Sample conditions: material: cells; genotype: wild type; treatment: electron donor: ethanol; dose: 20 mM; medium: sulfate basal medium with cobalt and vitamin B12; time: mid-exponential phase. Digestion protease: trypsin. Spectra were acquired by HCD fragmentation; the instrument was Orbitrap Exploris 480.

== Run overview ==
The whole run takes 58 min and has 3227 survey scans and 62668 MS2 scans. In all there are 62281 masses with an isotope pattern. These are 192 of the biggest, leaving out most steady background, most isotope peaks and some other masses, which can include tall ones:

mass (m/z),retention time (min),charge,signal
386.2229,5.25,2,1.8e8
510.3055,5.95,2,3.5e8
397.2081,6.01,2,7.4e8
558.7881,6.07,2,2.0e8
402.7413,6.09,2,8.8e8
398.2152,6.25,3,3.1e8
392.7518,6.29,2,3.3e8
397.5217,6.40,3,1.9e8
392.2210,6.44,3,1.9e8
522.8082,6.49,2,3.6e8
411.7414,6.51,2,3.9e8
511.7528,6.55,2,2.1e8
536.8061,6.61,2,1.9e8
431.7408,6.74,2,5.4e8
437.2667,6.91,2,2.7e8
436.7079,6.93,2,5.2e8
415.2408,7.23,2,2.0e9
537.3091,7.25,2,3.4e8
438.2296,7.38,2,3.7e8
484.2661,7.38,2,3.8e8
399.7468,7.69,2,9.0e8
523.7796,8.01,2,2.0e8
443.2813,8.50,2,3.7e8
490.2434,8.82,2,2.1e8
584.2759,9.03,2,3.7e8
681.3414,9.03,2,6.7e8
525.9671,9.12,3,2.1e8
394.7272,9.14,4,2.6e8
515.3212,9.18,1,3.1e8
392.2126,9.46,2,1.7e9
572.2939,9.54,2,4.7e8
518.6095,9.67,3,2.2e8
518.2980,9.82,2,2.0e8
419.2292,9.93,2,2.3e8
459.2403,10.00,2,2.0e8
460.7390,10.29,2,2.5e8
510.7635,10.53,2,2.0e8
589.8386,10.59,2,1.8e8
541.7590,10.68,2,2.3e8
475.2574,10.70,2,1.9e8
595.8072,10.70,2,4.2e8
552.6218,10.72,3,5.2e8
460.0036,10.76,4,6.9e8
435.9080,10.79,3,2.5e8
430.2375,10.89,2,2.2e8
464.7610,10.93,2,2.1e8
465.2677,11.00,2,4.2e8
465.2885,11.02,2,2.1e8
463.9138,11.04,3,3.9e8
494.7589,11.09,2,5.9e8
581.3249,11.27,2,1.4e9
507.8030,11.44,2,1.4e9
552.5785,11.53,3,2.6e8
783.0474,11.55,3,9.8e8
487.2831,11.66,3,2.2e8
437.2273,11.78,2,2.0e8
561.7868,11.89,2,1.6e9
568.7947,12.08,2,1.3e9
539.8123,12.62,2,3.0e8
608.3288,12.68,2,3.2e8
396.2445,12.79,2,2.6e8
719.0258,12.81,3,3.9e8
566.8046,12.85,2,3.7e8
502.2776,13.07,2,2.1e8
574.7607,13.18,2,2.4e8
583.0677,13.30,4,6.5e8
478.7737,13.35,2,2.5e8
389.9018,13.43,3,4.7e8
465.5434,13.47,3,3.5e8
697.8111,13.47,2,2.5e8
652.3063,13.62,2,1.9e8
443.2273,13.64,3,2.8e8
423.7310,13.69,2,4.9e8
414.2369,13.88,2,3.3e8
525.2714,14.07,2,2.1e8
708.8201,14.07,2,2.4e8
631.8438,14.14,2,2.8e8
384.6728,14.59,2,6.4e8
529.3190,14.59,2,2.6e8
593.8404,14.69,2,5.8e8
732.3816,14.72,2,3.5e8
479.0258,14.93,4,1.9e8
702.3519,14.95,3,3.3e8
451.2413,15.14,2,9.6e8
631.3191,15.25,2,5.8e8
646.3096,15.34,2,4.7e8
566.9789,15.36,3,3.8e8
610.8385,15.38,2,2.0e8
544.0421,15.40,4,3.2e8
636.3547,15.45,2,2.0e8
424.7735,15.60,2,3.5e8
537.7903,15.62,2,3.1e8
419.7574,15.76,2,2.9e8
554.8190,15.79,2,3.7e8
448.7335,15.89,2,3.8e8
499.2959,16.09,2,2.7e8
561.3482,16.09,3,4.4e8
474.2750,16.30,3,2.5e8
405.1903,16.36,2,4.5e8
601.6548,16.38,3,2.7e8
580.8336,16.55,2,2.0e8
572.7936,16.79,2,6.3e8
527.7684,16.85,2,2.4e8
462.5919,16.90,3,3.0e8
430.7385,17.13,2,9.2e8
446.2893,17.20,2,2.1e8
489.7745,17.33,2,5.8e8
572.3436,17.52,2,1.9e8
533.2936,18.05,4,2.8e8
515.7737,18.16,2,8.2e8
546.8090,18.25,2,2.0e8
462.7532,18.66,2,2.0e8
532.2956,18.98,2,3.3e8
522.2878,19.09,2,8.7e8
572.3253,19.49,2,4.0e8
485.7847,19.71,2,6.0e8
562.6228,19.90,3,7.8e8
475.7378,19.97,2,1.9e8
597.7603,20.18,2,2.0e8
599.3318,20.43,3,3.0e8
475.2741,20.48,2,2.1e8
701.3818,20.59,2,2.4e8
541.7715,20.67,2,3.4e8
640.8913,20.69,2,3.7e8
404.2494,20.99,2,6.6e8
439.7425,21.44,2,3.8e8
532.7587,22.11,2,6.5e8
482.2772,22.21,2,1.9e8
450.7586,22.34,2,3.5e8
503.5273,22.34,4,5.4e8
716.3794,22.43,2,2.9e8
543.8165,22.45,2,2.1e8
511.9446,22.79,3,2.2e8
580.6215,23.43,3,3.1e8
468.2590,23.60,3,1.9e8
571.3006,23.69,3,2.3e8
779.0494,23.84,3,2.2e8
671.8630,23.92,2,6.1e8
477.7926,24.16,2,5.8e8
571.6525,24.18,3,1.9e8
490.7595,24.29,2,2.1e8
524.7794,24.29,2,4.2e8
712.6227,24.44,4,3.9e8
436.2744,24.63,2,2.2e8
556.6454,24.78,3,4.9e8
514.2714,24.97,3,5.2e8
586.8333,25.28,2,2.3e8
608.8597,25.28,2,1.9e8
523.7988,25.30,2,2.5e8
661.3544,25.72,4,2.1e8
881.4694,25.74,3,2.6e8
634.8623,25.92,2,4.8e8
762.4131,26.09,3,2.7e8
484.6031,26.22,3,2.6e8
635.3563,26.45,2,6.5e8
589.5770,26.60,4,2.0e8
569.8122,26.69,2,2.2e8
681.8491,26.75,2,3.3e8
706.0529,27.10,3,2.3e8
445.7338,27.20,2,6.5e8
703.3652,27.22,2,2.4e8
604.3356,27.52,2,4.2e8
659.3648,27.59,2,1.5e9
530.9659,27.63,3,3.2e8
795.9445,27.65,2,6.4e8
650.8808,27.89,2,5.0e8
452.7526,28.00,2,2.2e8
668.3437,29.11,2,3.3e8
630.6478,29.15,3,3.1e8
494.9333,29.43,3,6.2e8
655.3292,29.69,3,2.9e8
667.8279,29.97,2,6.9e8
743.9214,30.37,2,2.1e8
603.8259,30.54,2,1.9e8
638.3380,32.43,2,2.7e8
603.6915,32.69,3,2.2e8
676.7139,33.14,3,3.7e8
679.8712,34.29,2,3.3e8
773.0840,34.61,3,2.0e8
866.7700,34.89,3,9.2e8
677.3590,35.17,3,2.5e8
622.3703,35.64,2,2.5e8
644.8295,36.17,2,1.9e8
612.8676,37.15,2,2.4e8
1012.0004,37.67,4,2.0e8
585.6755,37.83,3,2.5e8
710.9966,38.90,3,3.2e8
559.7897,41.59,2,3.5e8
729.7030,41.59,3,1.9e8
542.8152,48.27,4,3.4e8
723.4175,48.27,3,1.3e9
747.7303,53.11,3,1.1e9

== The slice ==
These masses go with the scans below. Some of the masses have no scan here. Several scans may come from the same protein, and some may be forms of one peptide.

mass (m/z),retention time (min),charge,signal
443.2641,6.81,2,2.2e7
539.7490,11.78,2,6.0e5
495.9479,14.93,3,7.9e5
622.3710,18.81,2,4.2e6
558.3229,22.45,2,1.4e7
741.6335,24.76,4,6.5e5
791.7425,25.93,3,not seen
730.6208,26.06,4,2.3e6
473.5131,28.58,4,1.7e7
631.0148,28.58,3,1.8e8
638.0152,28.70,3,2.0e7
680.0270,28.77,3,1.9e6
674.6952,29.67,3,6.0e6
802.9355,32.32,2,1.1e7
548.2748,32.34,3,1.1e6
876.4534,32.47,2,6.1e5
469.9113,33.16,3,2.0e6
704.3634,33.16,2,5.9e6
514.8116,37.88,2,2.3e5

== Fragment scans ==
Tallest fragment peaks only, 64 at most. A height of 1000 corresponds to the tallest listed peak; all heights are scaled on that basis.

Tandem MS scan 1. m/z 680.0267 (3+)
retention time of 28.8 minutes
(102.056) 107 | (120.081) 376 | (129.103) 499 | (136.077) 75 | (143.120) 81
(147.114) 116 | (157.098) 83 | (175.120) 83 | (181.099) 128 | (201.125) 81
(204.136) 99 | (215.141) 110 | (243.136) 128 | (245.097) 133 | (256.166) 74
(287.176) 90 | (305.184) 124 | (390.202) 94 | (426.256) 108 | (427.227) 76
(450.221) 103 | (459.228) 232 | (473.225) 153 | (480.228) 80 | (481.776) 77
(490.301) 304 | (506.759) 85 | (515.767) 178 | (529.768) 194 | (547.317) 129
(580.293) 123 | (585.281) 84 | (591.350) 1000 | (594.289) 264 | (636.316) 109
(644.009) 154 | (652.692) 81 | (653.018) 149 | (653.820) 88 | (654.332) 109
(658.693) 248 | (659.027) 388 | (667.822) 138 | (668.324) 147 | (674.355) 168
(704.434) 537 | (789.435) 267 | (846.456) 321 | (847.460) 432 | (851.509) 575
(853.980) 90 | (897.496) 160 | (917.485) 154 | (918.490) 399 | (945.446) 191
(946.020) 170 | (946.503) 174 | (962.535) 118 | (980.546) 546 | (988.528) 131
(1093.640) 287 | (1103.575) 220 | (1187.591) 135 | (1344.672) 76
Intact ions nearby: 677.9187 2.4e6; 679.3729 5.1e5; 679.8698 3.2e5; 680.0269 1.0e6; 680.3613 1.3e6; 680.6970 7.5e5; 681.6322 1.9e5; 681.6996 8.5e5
Top hit: M(ox)PSEKEQVLEFLTGKTGK
Conf.: 0.99
Other candidates: none close
Source protein: Dissimilatory sulfite reductase-asociated protein DsvD (C3Y92_18585, A0A4P6HPC2, Solidesulfovibrio carbinolicus)
Peak identities: 102.056 = immonium E | 120.081 = immonium F | 129.103 = y(1)-H2O | 147.114 = y(1) | 181.099 = b(2)-CH4SO | 204.136 = y(2) | 215.141 = internal LT | 243.136 = internal LE | 245.097 = b(2) | 287.176 = y(3)-H2O | 305.184 = y(3) | 390.202 = internal LEF | 426.256 = y(8)++ | 473.225 = b(8)++ | 481.776 = y(9)-H2O++ | 490.301 = y(5) | 529.768 = b(9)++ | 547.317 = y(10)++ | 585.281 = b(10)-H2O++ | 591.350 = y(6) | 594.289 = b(10)++ | 658.693 = prec-CH4SO+++ | 659.027 = prec-CH4SO+++ M+1 | 667.822 = b(11)++ | 668.324 = b(11)++ M+1 | 674.355 = prec-NH3+++ | 704.434 = y(7) | 851.509 = y(8) | 853.980 = y(15)++ | 897.496 = y(16)++ | 945.446 = b(8) | 946.020 = y(17)++ | 962.535 = y(9)-H2O | 980.546 = y(9) | 1093.640 = y(10)
Probably mixed in: GVVNAAGPFADAIR, charge 2, m/z 679.37; its peaks: 157.098 = b(2) | 175.120 = y(1) | 256.166 = b(3) | 789.435 = y(7) | 846.456 = y(8) | 917.485 = y(9) | 988.528 = y(10)

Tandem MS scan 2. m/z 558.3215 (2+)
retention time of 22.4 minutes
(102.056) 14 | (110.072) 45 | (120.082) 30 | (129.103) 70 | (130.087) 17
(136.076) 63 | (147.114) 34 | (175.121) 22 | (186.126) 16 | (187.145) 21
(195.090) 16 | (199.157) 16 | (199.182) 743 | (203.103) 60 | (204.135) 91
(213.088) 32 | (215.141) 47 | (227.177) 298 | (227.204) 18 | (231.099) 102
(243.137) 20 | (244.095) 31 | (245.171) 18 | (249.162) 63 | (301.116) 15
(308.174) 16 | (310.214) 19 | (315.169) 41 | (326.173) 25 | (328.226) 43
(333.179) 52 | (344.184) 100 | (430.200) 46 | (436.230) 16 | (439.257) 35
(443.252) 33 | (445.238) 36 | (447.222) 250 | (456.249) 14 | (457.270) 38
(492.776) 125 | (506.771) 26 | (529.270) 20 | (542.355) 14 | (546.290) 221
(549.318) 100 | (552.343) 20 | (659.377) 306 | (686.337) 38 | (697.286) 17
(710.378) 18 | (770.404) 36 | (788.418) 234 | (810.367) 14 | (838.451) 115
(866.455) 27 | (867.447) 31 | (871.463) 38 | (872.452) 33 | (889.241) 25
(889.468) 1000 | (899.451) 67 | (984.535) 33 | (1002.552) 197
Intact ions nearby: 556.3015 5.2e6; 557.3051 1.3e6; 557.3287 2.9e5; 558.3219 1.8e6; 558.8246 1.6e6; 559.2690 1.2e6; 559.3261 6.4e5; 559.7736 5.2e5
Top hit: ILTELVNEGK
Conf.: 0.99
Other candidates: none close
Source protein: Dissimilatory sulfite reductase-asociated protein DsvD (C3Y92_18585, A0A4P6HPC2, Solidesulfovibrio carbinolicus)
Peak identities: 102.056 = immonium E | 129.103 = y(1)-H2O | 130.087 = y(1)-NH3 | 147.114 = y(1) | 186.126 = y(2)-H2O | 187.145 = internal LT-CO | 199.182 = a(2) | 203.103 = internal TE-CO | 204.135 = y(2) | 213.088 = internal TE-H2O | 215.141 = internal LT | 227.177 = b(2) | 231.099 = internal TE | 243.137 = internal EL | 244.095 = internal NE | 301.116 = internal NEG | 310.214 = b(3)-H2O | 315.169 = y(3)-H2O | 326.173 = internal LTE-H2O | 328.226 = b(3) | 333.179 = y(3) | 344.184 = internal LTE | 430.200 = y(4)-NH3 | 436.230 = y(8)-H2O++ | 439.257 = b(4)-H2O | 443.252 = internal TELV | 445.238 = y(8)++ | 447.222 = y(4) | 456.249 = internal ELVN | 457.270 = b(4) | 492.776 = y(9)-H2O++ | 529.270 = y(5)-NH3 | 546.290 = y(5) | 549.318 = prec-H2O++ | 552.343 = b(5)-H2O | 659.377 = y(6) | 770.404 = y(7)-H2O | 788.418 = y(7) | 871.463 = y(8)-H2O | 889.468 = y(8) | 984.535 = y(9)-H2O | 1002.552 = y(9)

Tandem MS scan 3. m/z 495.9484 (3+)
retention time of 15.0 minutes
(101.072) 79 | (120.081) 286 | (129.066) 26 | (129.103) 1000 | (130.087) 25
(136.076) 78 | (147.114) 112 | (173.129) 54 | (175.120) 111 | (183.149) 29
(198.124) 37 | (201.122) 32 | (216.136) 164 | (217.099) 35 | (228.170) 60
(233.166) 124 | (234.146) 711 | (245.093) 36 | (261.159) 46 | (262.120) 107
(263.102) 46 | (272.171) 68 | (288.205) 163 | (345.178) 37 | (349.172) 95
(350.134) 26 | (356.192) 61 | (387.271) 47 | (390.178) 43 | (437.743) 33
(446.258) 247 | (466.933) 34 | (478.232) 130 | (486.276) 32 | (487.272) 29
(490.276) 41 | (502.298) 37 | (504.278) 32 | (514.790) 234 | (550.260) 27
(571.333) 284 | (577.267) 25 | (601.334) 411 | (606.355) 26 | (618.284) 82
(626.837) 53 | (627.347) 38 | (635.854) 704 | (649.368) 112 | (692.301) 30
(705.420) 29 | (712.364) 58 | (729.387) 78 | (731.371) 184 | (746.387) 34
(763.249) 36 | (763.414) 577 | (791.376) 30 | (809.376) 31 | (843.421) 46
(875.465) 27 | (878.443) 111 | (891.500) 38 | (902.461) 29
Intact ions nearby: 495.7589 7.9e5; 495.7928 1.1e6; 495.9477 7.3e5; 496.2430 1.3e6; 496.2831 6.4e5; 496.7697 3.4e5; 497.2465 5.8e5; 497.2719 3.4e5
Top hit: SKEIGPVREIAMR
Conf.: 0.95
Other candidates: none close
Source protein: DNA-binding protein (C3Y92_09045, A0A4P6HJH8, Solidesulfovibrio carbinolicus)
Peak identities: 175.120 = y(1) | 198.124 = b(2)-H2O | 216.136 = b(2) | 345.178 = b(3) | 486.276 = y(8)++ | 514.790 = y(9)++ | 571.333 = y(10)++ | 627.347 = y(11)-NH3++ | 635.854 = y(11)++
Probably mixed in: VKNFDVIR, charge 2, m/z 495.79; its peaks: 228.170 = b(2) | 288.205 = y(2) | 387.271 = y(3) | 502.298 = y(4) | 649.368 = y(5) | 763.414 = y(6)

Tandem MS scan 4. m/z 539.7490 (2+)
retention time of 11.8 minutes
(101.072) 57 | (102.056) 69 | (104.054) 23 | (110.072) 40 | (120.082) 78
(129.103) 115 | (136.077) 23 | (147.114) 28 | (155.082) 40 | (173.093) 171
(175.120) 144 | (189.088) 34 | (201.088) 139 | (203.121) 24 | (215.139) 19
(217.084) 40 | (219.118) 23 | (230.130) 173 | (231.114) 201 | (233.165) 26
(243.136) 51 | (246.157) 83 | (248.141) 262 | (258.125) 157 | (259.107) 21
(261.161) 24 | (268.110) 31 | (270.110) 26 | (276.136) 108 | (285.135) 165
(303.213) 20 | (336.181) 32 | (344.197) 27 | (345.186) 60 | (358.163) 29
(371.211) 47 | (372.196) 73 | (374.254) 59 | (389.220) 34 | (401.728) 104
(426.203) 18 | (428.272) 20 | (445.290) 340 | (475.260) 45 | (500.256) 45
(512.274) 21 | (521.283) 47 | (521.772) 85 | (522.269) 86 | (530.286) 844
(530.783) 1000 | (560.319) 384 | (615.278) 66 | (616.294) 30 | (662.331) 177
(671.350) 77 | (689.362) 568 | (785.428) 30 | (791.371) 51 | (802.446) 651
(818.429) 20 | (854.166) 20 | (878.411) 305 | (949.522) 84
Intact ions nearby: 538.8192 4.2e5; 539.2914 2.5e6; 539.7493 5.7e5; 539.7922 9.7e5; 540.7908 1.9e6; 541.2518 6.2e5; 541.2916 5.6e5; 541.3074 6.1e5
Top hit: AESEMEINR
Conf.: 0.90
Other candidates: none close
Source protein: DNA-binding protein (C3Y92_09045, A0A4P6HJH8, Solidesulfovibrio carbinolicus)
Peak identities: 102.056 = immonium E | 104.054 = immonium M | 173.093 = a(2) | 175.120 = y(1) | 201.088 = b(2) | 270.110 = b(3)-H2O | 662.331 = y(5) | 791.371 = y(6) | 878.411 = y(7)

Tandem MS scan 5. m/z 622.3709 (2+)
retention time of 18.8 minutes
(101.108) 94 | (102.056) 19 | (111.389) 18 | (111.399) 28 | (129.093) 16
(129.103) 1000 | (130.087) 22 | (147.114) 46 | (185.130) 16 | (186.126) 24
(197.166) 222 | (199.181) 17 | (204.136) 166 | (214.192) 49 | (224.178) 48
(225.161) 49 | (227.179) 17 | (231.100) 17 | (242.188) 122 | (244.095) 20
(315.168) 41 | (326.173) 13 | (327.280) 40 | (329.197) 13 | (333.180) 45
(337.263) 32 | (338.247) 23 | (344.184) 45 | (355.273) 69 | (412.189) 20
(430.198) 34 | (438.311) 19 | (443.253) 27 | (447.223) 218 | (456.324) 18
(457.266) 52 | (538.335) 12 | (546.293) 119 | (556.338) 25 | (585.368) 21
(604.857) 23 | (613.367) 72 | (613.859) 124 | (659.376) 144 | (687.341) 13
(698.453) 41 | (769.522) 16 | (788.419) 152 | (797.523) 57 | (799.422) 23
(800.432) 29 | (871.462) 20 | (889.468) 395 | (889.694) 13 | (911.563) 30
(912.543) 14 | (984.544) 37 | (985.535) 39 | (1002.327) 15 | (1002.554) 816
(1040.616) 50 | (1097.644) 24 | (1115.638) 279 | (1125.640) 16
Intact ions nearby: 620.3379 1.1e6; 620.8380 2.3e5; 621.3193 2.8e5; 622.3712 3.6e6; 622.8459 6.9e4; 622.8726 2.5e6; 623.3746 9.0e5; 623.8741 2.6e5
Relative to scan 2, the neutral mass is about 128.10 Da heavier. Shared peaks include scan 2's y(2), y(3), y(4), y(5), y(6), y(7), y(8) and y(9). Shifted by that mass: that scan's b(2) to 355.273 (b(3) here), b(3) to 456.324 (b(4) here), b(4) to 585.368 (b(5) here).
Top hit: KILTELVNEGK
Conf.: 0.99
Other candidates: none close
Source protein: Dissimilatory sulfite reductase-asociated protein DsvD (C3Y92_18585, A0A4P6HPC2, Solidesulfovibrio carbinolicus)
Peak identities: 101.108 = a(1) | 102.056 = immonium E | 129.103 = y(1)-H2O | 130.087 = y(1)-NH3 | 147.114 = y(1) | 186.126 = y(2)-H2O | 199.181 = internal IL-CO | 204.136 = y(2) | 214.192 = a(2) | 224.178 = b(2)-H2O | 225.161 = b(2)-NH3 | 227.179 = internal IL | 231.100 = internal TE | 242.188 = b(2) | 244.095 = internal NE | 315.168 = y(3)-H2O | 326.173 = internal LTE-H2O | 327.280 = a(3) | 333.180 = y(3) | 337.263 = b(3)-H2O | 338.247 = b(3)-NH3 | 344.184 = internal LTE | 355.273 = b(3) | 430.198 = y(4)-NH3 | 438.311 = b(4)-H2O | 443.253 = internal TELV | 447.223 = y(4) | 456.324 = b(4) | 457.266 = internal ILTE | 546.293 = y(5) | 585.368 = b(5) | 613.367 = prec-H2O++ | 613.859 = prec-NH3++ | 659.376 = y(6) | 698.453 = b(6) | 769.522 = a(7) | 788.419 = y(7) | 797.523 = b(7) | 871.462 = y(8)-H2O | 889.468 = y(8) | 911.563 = b(8) | 984.544 = y(9)-H2O | 985.535 = y(9)-NH3 | 1002.554 = y(9) | 1040.616 = b(9) | 1115.638 = y(10)

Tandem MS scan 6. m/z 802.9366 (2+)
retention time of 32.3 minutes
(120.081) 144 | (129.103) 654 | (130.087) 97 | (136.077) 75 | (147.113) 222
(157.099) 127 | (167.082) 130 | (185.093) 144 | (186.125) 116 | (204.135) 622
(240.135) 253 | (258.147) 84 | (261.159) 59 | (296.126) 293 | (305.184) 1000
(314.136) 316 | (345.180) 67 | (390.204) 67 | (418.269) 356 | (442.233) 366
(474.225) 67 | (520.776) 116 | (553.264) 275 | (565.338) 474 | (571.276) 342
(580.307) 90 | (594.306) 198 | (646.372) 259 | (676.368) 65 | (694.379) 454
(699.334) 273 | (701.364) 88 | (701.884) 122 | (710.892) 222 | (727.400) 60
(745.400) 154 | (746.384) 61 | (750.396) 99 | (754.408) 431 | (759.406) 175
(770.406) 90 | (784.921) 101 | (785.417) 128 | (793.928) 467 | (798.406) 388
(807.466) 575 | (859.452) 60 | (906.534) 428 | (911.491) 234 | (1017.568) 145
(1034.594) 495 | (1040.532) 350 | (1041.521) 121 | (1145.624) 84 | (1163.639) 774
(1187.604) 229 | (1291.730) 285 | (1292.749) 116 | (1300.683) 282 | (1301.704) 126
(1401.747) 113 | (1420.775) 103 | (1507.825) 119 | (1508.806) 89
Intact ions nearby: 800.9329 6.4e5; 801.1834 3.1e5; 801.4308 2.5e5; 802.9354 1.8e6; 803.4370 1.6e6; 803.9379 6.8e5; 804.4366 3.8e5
Against scan 1, this peptide measures about 433.20 Da lighter. The peaks in common include that scan's y(1), y(2) and y(3).
Top hit: PSEKEQVLEFLTGK
Conf.: 0.99
Other candidates: none close
Source protein: Dissimilatory sulfite reductase-asociated protein DsvD (C3Y92_18585, A0A4P6HPC2, Solidesulfovibrio carbinolicus)
Peak identities: 120.081 = immonium F | 129.103 = y(1)-H2O | 130.087 = y(1)-NH3 | 147.113 = y(1) | 157.099 = a(2) | 167.082 = b(2)-H2O | 185.093 = b(2) | 186.125 = y(2)-H2O | 204.135 = y(2) | 240.135 = internal EK-H2O | 258.147 = internal EK | 261.159 = internal FL | 296.126 = b(3)-H2O | 305.184 = y(3) | 314.136 = b(3) | 345.180 = internal SEK | 390.204 = internal LEF | 418.269 = y(4) | 442.233 = b(4) | 474.225 = internal SEKE | 553.264 = b(5)-H2O | 565.338 = y(5) | 571.276 = b(5) | 594.306 = b(10)++ | 646.372 = y(11)++ | 676.368 = y(6)-H2O | 694.379 = y(6) | 699.334 = b(6) | 701.364 = b(12)++ | 701.884 = y(12)-H2O++ | 710.892 = y(12)++ | 745.400 = y(13)-H2O++ | 754.408 = y(13)++ | 770.406 = a(7) | 793.928 = prec-H2O++ | 798.406 = b(7) | 807.466 = y(7) | 906.534 = y(8) | 911.491 = b(8) | 1017.568 = y(9)-NH3 | 1034.594 = y(9) | 1040.532 = b(9) | 1145.624 = y(10)-H2O | 1163.639 = y(10) | 1187.604 = b(10) | 1291.730 = y(11) | 1300.683 = b(11) | 1401.747 = b(12) | 1420.775 = y(12)

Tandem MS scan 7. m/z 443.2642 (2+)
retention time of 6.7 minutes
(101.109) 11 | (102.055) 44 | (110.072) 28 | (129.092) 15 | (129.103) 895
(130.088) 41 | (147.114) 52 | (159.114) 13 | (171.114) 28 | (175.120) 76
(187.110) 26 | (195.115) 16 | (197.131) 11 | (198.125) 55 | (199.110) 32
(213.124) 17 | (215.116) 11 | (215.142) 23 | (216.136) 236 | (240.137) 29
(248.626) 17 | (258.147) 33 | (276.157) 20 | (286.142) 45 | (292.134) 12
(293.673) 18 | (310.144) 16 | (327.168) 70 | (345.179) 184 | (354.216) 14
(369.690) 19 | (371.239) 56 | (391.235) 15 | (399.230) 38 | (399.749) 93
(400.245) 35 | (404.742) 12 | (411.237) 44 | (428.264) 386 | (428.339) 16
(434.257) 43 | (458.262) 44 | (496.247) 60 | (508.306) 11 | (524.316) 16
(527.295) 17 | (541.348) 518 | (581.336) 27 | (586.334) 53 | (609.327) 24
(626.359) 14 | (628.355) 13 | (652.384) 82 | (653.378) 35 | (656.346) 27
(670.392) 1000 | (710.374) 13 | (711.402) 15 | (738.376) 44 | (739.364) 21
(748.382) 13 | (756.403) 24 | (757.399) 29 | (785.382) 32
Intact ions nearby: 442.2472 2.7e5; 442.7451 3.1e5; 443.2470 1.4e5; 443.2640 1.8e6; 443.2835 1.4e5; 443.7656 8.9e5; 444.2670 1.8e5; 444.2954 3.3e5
Against scan 3, this peptide measures about 600.31 Da lighter. The peaks in common include scan 3's b(2), b(3) and y(1).
Top hit: SKEIGPVR
Conf.: 0.99
Other candidates: none close
Source protein: DNA-binding protein (C3Y92_09045, A0A4P6HJH8, Solidesulfovibrio carbinolicus)
Peak identities: 101.109 = immonium K | 102.055 = immonium E | 171.114 = internal IG | 175.120 = y(1) | 197.131 = internal PV | 198.125 = b(2)-H2O | 199.110 = b(2)-NH3 | 216.136 = b(2) | 258.147 = b(5)++ | 327.168 = b(3)-H2O | 345.179 = b(3) | 354.216 = y(3)-NH3 | 371.239 = y(3) | 391.235 = y(7)-NH3++ | 399.749 = y(7)++ | 411.237 = y(4)-NH3 | 428.264 = y(4) | 434.257 = prec-H2O++ | 458.262 = b(4) | 541.348 = y(5) | 652.384 = y(6)-H2O | 670.392 = y(6) | 711.402 = b(7)

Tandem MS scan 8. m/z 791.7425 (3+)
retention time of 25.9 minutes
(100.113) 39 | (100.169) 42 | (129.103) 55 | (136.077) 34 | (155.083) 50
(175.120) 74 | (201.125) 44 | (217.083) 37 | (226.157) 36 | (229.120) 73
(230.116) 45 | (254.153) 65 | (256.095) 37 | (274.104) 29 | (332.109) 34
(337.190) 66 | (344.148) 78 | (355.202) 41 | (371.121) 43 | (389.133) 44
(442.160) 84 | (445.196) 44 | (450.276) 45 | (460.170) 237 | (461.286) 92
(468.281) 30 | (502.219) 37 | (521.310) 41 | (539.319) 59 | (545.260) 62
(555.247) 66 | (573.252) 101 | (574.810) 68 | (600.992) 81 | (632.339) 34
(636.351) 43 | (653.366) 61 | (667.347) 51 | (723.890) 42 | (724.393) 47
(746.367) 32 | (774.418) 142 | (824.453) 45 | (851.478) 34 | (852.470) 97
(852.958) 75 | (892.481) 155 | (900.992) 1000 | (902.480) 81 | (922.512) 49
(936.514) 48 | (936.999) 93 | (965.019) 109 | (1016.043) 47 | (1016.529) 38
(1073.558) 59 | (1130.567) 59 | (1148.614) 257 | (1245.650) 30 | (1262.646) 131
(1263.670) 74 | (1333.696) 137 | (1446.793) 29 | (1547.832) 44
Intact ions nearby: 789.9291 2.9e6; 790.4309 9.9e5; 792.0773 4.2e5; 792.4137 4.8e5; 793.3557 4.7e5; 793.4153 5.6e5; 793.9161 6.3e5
Top hit: unknown

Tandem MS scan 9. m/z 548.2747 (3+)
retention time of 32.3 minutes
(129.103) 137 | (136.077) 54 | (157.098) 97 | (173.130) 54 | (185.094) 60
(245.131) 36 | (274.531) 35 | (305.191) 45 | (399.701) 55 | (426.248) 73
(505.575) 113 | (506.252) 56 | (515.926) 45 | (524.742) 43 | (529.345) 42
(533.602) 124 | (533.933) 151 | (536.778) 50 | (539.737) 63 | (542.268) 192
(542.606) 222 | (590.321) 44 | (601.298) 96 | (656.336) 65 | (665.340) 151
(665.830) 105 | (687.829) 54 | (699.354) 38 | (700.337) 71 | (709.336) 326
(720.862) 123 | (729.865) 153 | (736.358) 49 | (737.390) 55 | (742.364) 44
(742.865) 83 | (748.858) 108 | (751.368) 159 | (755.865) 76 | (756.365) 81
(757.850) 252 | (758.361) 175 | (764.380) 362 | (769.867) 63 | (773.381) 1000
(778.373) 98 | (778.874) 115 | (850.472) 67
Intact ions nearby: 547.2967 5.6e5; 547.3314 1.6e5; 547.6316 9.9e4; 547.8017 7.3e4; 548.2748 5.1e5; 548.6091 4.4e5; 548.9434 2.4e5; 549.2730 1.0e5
Relative to scan 6, this peptide measures about 37.94 Da heavier. The peaks in common include scan 6's b(2). Moved by the same mass, divided by the ion's charge: that scan's y(11)++ to 665.340, y(12)++ to 729.865, y(13)++ to 773.381.
Top hit: PSEKEQVLEFLTGK and a calcium ion in place of two protons (+37.947 Da), position not fixed by the fragments
Conf.: 0.90
Other candidates: none close
Source protein: Dissimilatory sulfite reductase-asociated protein DsvD (C3Y92_18585, A0A4P6HPC2, Solidesulfovibrio carbinolicus)
Peak identities: 129.103 = y(1)-H2O | 157.098 = a(2) | 185.094 = b(2) | 399.701 = b(7)++ | 515.926 = y(13)+++ | 536.778 = y(9)++ | 539.737 = b(9)++ | 542.268 = prec-H2O+++ | 542.606 = prec-NH3+++ | 601.298 = y(10)++ | 656.336 = y(11)-H2O++ | 665.340 = y(11)++ | 720.862 = y(12)-H2O++ | 729.865 = y(12)++ | 748.858 = b(13)++ | 764.380 = y(13)-H2O++ | 773.381 = y(13)++

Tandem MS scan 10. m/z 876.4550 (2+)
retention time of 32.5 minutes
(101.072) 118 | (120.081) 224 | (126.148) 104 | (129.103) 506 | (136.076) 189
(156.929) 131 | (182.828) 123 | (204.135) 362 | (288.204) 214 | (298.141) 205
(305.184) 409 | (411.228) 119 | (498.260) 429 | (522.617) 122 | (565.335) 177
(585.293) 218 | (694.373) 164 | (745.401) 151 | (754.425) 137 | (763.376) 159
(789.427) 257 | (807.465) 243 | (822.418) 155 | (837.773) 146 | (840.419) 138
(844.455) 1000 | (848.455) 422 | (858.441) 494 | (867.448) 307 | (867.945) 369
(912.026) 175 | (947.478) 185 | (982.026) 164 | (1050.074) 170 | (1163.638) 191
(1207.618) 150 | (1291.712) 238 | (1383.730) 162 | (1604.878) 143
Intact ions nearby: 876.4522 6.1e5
Compared with scan 1, the neutral mass is about 286.16 Da lighter. Recurring here: scan 1's y(2) and y(3). Moved by the same mass: scan 1's y(8) to 565.335 (y(5) here), y(9) to 694.373 (y(6) here), y(10) to 807.465 (y(7) here).
Top hit: M(ox)PSEKEQVLEFLTGK
Conf.: 0.99
Other candidates: none close
Source protein: Dissimilatory sulfite reductase-asociated protein DsvD (C3Y92_18585, A0A4P6HPC2, Solidesulfovibrio carbinolicus)
Peak identities: 101.072 = immonium Q | 120.081 = immonium F | 129.103 = y(1)-H2O | 204.135 = y(2) | 305.184 = y(3) | 565.335 = y(5) | 694.373 = y(6) | 745.401 = y(13)-H2O++ | 807.465 = y(7) | 844.455 = prec-CH4SO++ | 867.448 = prec-H2O++ | 867.945 = prec-NH3++ | 1163.638 = y(10) | 1291.712 = y(11) | 1383.730 = b(12)-CH4SO | 1604.878 = y(14)

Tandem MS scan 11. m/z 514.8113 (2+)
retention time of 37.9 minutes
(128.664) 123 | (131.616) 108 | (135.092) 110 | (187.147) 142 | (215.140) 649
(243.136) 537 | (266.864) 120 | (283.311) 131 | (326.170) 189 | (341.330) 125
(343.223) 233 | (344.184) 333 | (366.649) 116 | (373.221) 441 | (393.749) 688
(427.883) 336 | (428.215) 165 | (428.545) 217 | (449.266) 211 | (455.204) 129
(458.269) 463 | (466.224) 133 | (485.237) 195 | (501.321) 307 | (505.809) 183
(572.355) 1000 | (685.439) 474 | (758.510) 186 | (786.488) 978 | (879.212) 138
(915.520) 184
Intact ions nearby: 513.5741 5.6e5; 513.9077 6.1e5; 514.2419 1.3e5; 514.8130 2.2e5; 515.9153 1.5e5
Top hit: unknown

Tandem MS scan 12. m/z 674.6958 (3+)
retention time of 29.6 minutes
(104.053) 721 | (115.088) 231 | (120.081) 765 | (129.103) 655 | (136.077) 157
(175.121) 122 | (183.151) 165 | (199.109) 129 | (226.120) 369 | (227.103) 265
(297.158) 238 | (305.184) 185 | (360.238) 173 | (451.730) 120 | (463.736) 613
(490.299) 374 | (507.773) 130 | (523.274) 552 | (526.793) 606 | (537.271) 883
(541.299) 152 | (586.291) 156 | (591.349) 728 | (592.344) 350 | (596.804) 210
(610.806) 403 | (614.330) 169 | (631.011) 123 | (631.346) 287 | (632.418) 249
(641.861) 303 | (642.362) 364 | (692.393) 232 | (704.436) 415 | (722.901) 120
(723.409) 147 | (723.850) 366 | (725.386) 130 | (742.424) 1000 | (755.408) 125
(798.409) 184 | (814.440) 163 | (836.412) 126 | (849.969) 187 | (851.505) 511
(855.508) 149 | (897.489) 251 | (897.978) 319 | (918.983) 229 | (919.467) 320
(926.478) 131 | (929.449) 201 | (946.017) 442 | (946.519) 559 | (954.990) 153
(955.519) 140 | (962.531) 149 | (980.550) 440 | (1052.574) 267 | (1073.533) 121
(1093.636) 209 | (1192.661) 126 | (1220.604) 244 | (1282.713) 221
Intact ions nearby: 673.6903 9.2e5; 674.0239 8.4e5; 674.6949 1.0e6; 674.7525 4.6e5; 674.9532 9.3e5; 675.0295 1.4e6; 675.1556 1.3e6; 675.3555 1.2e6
Against scan 1, the neutral mass is about 15.99 Da lighter. Recurring here: that scan's y(5), y(6), y(7), y(8), y(9), y(10), y(16)++ and y(17)++. Moved by the same mass, divided by the ion's charge: scan 1's b(8) to 929.449, b(10)++ to 586.291.
Top hit: MPSEKEQVLEFLTGKTGK
Conf.: 0.99
Other candidates: none close
Source protein: Dissimilatory sulfite reductase-asociated protein DsvD (C3Y92_18585, A0A4P6HPC2, Solidesulfovibrio carbinolicus)
Peak identities: 104.053 = immonium M | 120.081 = immonium F | 129.103 = y(1)-H2O | 305.184 = y(3) | 490.299 = y(5) | 586.291 = b(10)++ | 591.349 = y(6) | 631.011 = y(17)+++ | 704.436 = y(7) | 851.505 = y(8) | 897.489 = y(16)++ | 929.449 = b(8) | 946.017 = y(17)++ | 946.519 = y(17)++ M+1 | 962.531 = y(9)-H2O | 980.550 = y(9) | 1093.636 = y(10)

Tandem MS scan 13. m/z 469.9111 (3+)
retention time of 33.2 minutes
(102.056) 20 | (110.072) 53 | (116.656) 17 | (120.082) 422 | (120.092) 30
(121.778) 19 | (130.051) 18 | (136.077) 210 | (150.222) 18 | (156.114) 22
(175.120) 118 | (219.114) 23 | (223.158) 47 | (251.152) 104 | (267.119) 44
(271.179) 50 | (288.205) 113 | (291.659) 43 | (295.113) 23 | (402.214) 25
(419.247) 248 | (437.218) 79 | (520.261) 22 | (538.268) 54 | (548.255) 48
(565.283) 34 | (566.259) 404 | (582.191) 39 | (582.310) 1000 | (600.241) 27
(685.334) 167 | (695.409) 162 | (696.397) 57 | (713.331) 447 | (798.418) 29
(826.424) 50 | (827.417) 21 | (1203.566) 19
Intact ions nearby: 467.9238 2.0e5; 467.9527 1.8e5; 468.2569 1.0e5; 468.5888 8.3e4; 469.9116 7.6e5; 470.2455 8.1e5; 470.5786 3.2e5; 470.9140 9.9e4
Top hit: HLGEEFIYMLR
Conf.: 0.99
Other candidates: none close
Source protein: DNA-binding protein (C3Y92_09045, A0A4P6HJH8, Solidesulfovibrio carbinolicus)
Peak identities: 102.056 = immonium E | 110.072 = immonium H | 120.082 = immonium F | 136.077 = immonium Y | 175.120 = y(1) | 219.114 = b(4)++ | 223.158 = a(2) | 251.152 = b(2) | 267.119 = internal YM-CO | 271.179 = y(2)-NH3 | 288.205 = y(2) | 291.659 = y(4)++ | 295.113 = internal YM | 419.247 = y(3) | 437.218 = b(4) | 538.268 = a(5) | 548.255 = b(5)-H2O | 565.283 = y(4)-NH3 | 566.259 = b(5) | 582.310 = y(4) | 685.334 = a(6) | 713.331 = b(6) | 798.418 = a(7) | 826.424 = b(7)

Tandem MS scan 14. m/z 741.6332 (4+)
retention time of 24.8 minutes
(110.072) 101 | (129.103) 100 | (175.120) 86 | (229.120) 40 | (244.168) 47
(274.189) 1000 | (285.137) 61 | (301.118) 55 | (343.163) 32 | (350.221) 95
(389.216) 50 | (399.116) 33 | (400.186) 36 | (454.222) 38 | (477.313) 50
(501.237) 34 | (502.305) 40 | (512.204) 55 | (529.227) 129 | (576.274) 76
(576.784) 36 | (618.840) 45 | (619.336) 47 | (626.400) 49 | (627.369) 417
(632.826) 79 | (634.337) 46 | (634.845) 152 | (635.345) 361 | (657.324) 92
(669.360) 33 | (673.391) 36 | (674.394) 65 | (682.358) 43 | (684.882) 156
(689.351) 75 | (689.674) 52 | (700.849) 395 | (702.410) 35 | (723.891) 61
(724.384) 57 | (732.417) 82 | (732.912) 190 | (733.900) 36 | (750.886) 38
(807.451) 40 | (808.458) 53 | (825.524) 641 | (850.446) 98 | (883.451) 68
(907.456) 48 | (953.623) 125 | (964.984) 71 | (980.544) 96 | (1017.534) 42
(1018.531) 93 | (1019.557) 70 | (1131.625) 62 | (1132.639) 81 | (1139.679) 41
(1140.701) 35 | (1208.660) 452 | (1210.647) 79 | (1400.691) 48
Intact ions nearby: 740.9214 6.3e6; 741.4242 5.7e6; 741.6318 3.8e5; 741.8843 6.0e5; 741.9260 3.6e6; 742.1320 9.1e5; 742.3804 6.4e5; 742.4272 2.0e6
Top hit: FHKPHMEPFIVTVPPKAESEMEINR
Conf.: 0.90
Other candidates: none close
Source protein: DNA-binding protein (C3Y92_09045, A0A4P6HJH8, Solidesulfovibrio carbinolicus)
Peak identities: 110.072 = immonium H | 175.120 = y(1) | 285.137 = b(2) | 454.222 = b(7)++ | 576.274 = b(9)++ | 632.826 = b(10)++ | 682.358 = b(11)++ | 700.849 = y(12)++ | 723.891 = b(12)-H2O++ | 850.446 = y(15)++ | 1400.691 = y(12)

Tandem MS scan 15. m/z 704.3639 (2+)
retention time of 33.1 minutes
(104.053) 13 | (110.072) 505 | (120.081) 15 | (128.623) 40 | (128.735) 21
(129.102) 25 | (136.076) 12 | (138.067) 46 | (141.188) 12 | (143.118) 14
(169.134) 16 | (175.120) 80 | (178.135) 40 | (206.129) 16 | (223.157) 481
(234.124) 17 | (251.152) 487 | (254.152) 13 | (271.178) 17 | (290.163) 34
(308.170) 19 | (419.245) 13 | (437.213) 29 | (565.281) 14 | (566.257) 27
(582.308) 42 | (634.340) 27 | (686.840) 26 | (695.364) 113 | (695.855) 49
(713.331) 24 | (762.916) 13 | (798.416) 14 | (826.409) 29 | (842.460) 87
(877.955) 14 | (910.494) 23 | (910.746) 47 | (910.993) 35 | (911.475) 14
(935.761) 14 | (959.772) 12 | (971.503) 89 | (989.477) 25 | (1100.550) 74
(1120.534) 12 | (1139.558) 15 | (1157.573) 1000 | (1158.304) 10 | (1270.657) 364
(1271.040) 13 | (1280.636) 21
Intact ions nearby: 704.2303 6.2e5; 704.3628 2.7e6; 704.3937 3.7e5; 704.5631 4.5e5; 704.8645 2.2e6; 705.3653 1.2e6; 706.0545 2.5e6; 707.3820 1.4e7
The same neutral mass as scan 13, at another charge and at about the same time. Recurring here: that scan's b(2), b(4), b(5), b(6), b(7), y(1), y(3) and y(4).
Top hit: HLGEEFIYMLR
Conf.: 0.99
Other candidates: none close
Source protein: DNA-binding protein (C3Y92_09045, A0A4P6HJH8, Solidesulfovibrio carbinolicus)
Peak identities: 104.053 = immonium M | 110.072 = immonium H | 120.081 = immonium F | 136.076 = immonium Y | 175.120 = y(1) | 223.157 = a(2) | 251.152 = b(2) | 271.178 = y(2)-NH3 | 290.163 = b(3)-H2O | 308.170 = b(3) | 419.245 = y(3) | 437.213 = b(4) | 565.281 = y(4)-NH3 | 566.257 = b(5) | 582.308 = y(4) | 695.364 = prec-H2O++ | 695.855 = prec-NH3++ | 713.331 = b(6) | 798.416 = a(7) | 826.409 = b(7) | 842.460 = y(6) | 971.503 = y(7) | 989.477 = b(8) | 1100.550 = y(8) | 1120.534 = b(9) | 1139.558 = y(9)-H2O | 1157.573 = y(9) | 1270.657 = y(10)

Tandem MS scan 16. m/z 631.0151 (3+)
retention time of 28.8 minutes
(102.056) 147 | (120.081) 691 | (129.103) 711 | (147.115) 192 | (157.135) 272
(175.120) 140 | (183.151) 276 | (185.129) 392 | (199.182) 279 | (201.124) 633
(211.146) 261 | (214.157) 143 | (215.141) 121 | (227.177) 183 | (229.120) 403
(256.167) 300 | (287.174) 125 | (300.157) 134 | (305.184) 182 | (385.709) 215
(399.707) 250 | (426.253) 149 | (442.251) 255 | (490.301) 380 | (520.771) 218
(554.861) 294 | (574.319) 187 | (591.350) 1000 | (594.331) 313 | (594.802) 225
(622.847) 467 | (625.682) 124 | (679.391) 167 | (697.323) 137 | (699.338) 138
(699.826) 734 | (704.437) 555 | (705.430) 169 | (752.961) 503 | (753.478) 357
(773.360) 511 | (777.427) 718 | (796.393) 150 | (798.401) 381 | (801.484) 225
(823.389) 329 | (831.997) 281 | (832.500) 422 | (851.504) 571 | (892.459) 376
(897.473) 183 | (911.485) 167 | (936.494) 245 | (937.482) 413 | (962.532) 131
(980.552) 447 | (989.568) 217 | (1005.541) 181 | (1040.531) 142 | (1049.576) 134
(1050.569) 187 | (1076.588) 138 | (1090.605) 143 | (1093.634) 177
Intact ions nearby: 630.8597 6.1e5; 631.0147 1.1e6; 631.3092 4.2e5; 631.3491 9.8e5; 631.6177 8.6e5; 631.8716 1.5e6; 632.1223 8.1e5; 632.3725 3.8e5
Compared with scan 12, this peptide measures about 131.04 Da lighter. The peaks in common include scan 12's y(3), y(5), y(6), y(7), y(8), y(9) and y(10). Moved by the same mass, divided by the ion's charge: scan 12's b(8) to 798.401 (b(7) here), b(10)++ to 520.771 (b(9)++ here).
Top hit: PSEKEQVLEFLTGKTGK
Conf.: 0.99
Other candidates: none close
Source protein: Dissimilatory sulfite reductase-asociated protein DsvD (C3Y92_18585, A0A4P6HPC2, Solidesulfovibrio carbinolicus)
Peak identities: 102.056 = immonium E | 120.081 = immonium F | 129.103 = y(1)-H2O | 147.115 = y(1) | 287.174 = y(3)-H2O | 305.184 = y(3) | 399.707 = b(7)++ | 426.253 = y(8)++ | 490.301 = y(5) | 520.771 = b(9)++ | 574.319 = y(6)-NH3 | 591.350 = y(6) | 699.338 = b(6) | 704.437 = y(7) | 798.401 = b(7) | 851.504 = y(8) | 911.485 = b(8) | 962.532 = y(9)-H2O | 980.552 = y(9) | 1040.531 = b(9) | 1076.588 = y(10)-NH3 | 1093.634 = y(10)

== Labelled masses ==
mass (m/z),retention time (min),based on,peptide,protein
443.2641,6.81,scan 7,SKEIGPVR,DNA-binding protein (A0A4P6HJH8)
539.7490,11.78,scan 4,AESEMEINR,DNA-binding protein (A0A4P6HJH8)
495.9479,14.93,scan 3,SKEIGPVREIAMR,DNA-binding protein (A0A4P6HJH8)
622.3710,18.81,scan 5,KILTELVNEGK,Dissimilatory sulfite reductase-asociated protein DsvD (A0A4P6HPC2)
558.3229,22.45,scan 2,ILTELVNEGK,Dissimilatory sulfite reductase-asociated protein DsvD (A0A4P6HPC2)
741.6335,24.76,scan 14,FHKPHMEPFIVTVPPKAESEMEINR,DNA-binding protein (A0A4P6HJH8)
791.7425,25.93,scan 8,unknown,-
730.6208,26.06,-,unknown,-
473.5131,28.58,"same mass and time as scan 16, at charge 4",PSEKEQVLEFLTGKTGK,Dissimilatory sulfite reductase-asociated protein DsvD (A0A4P6HPC2)
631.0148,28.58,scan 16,PSEKEQVLEFLTGKTGK,Dissimilatory sulfite reductase-asociated protein DsvD (A0A4P6HPC2)
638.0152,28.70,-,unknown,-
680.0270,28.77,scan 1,M(ox)PSEKEQVLEFLTGKTGK,Dissimilatory sulfite reductase-asociated protein DsvD (A0A4P6HPC2)
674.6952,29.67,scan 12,MPSEKEQVLEFLTGKTGK,Dissimilatory sulfite reductase-asociated protein DsvD (A0A4P6HPC2)
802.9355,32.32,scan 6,PSEKEQVLEFLTGK,Dissimilatory sulfite reductase-asociated protein DsvD (A0A4P6HPC2)
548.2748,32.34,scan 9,PSEKEQVLEFLTGK + a calcium ion in place of two protons (+37.947 Da) (site open),Dissimilatory sulfite reductase-asociated protein DsvD (A0A4P6HPC2)
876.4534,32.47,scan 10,M(ox)PSEKEQVLEFLTGK,Dissimilatory sulfite reductase-asociated protein DsvD (A0A4P6HPC2)
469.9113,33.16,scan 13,HLGEEFIYMLR,DNA-binding protein (A0A4P6HJH8)
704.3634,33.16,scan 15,HLGEEFIYMLR,DNA-binding protein (A0A4P6HJH8)
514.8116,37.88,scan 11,unknown,-

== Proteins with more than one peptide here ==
- Scans 1, 2, 5, 6, 9, 10, 12 and 16: 6 peptides of Dissimilatory sulfite reductase-asociated protein DsvD (C3Y92_18585, A0A4P6HPC2, Solidesulfovibrio carbinolicus). These scans cover residues 1-18 and 40-50 of its 75 residues.
- Scans 3, 4, 7, 13, 14 and 15: 5 peptides of DNA-binding protein (C3Y92_09045, A0A4P6HJH8, Solidesulfovibrio carbinolicus). These scans cover residues 2-14 and 106-141 of its 186 residues.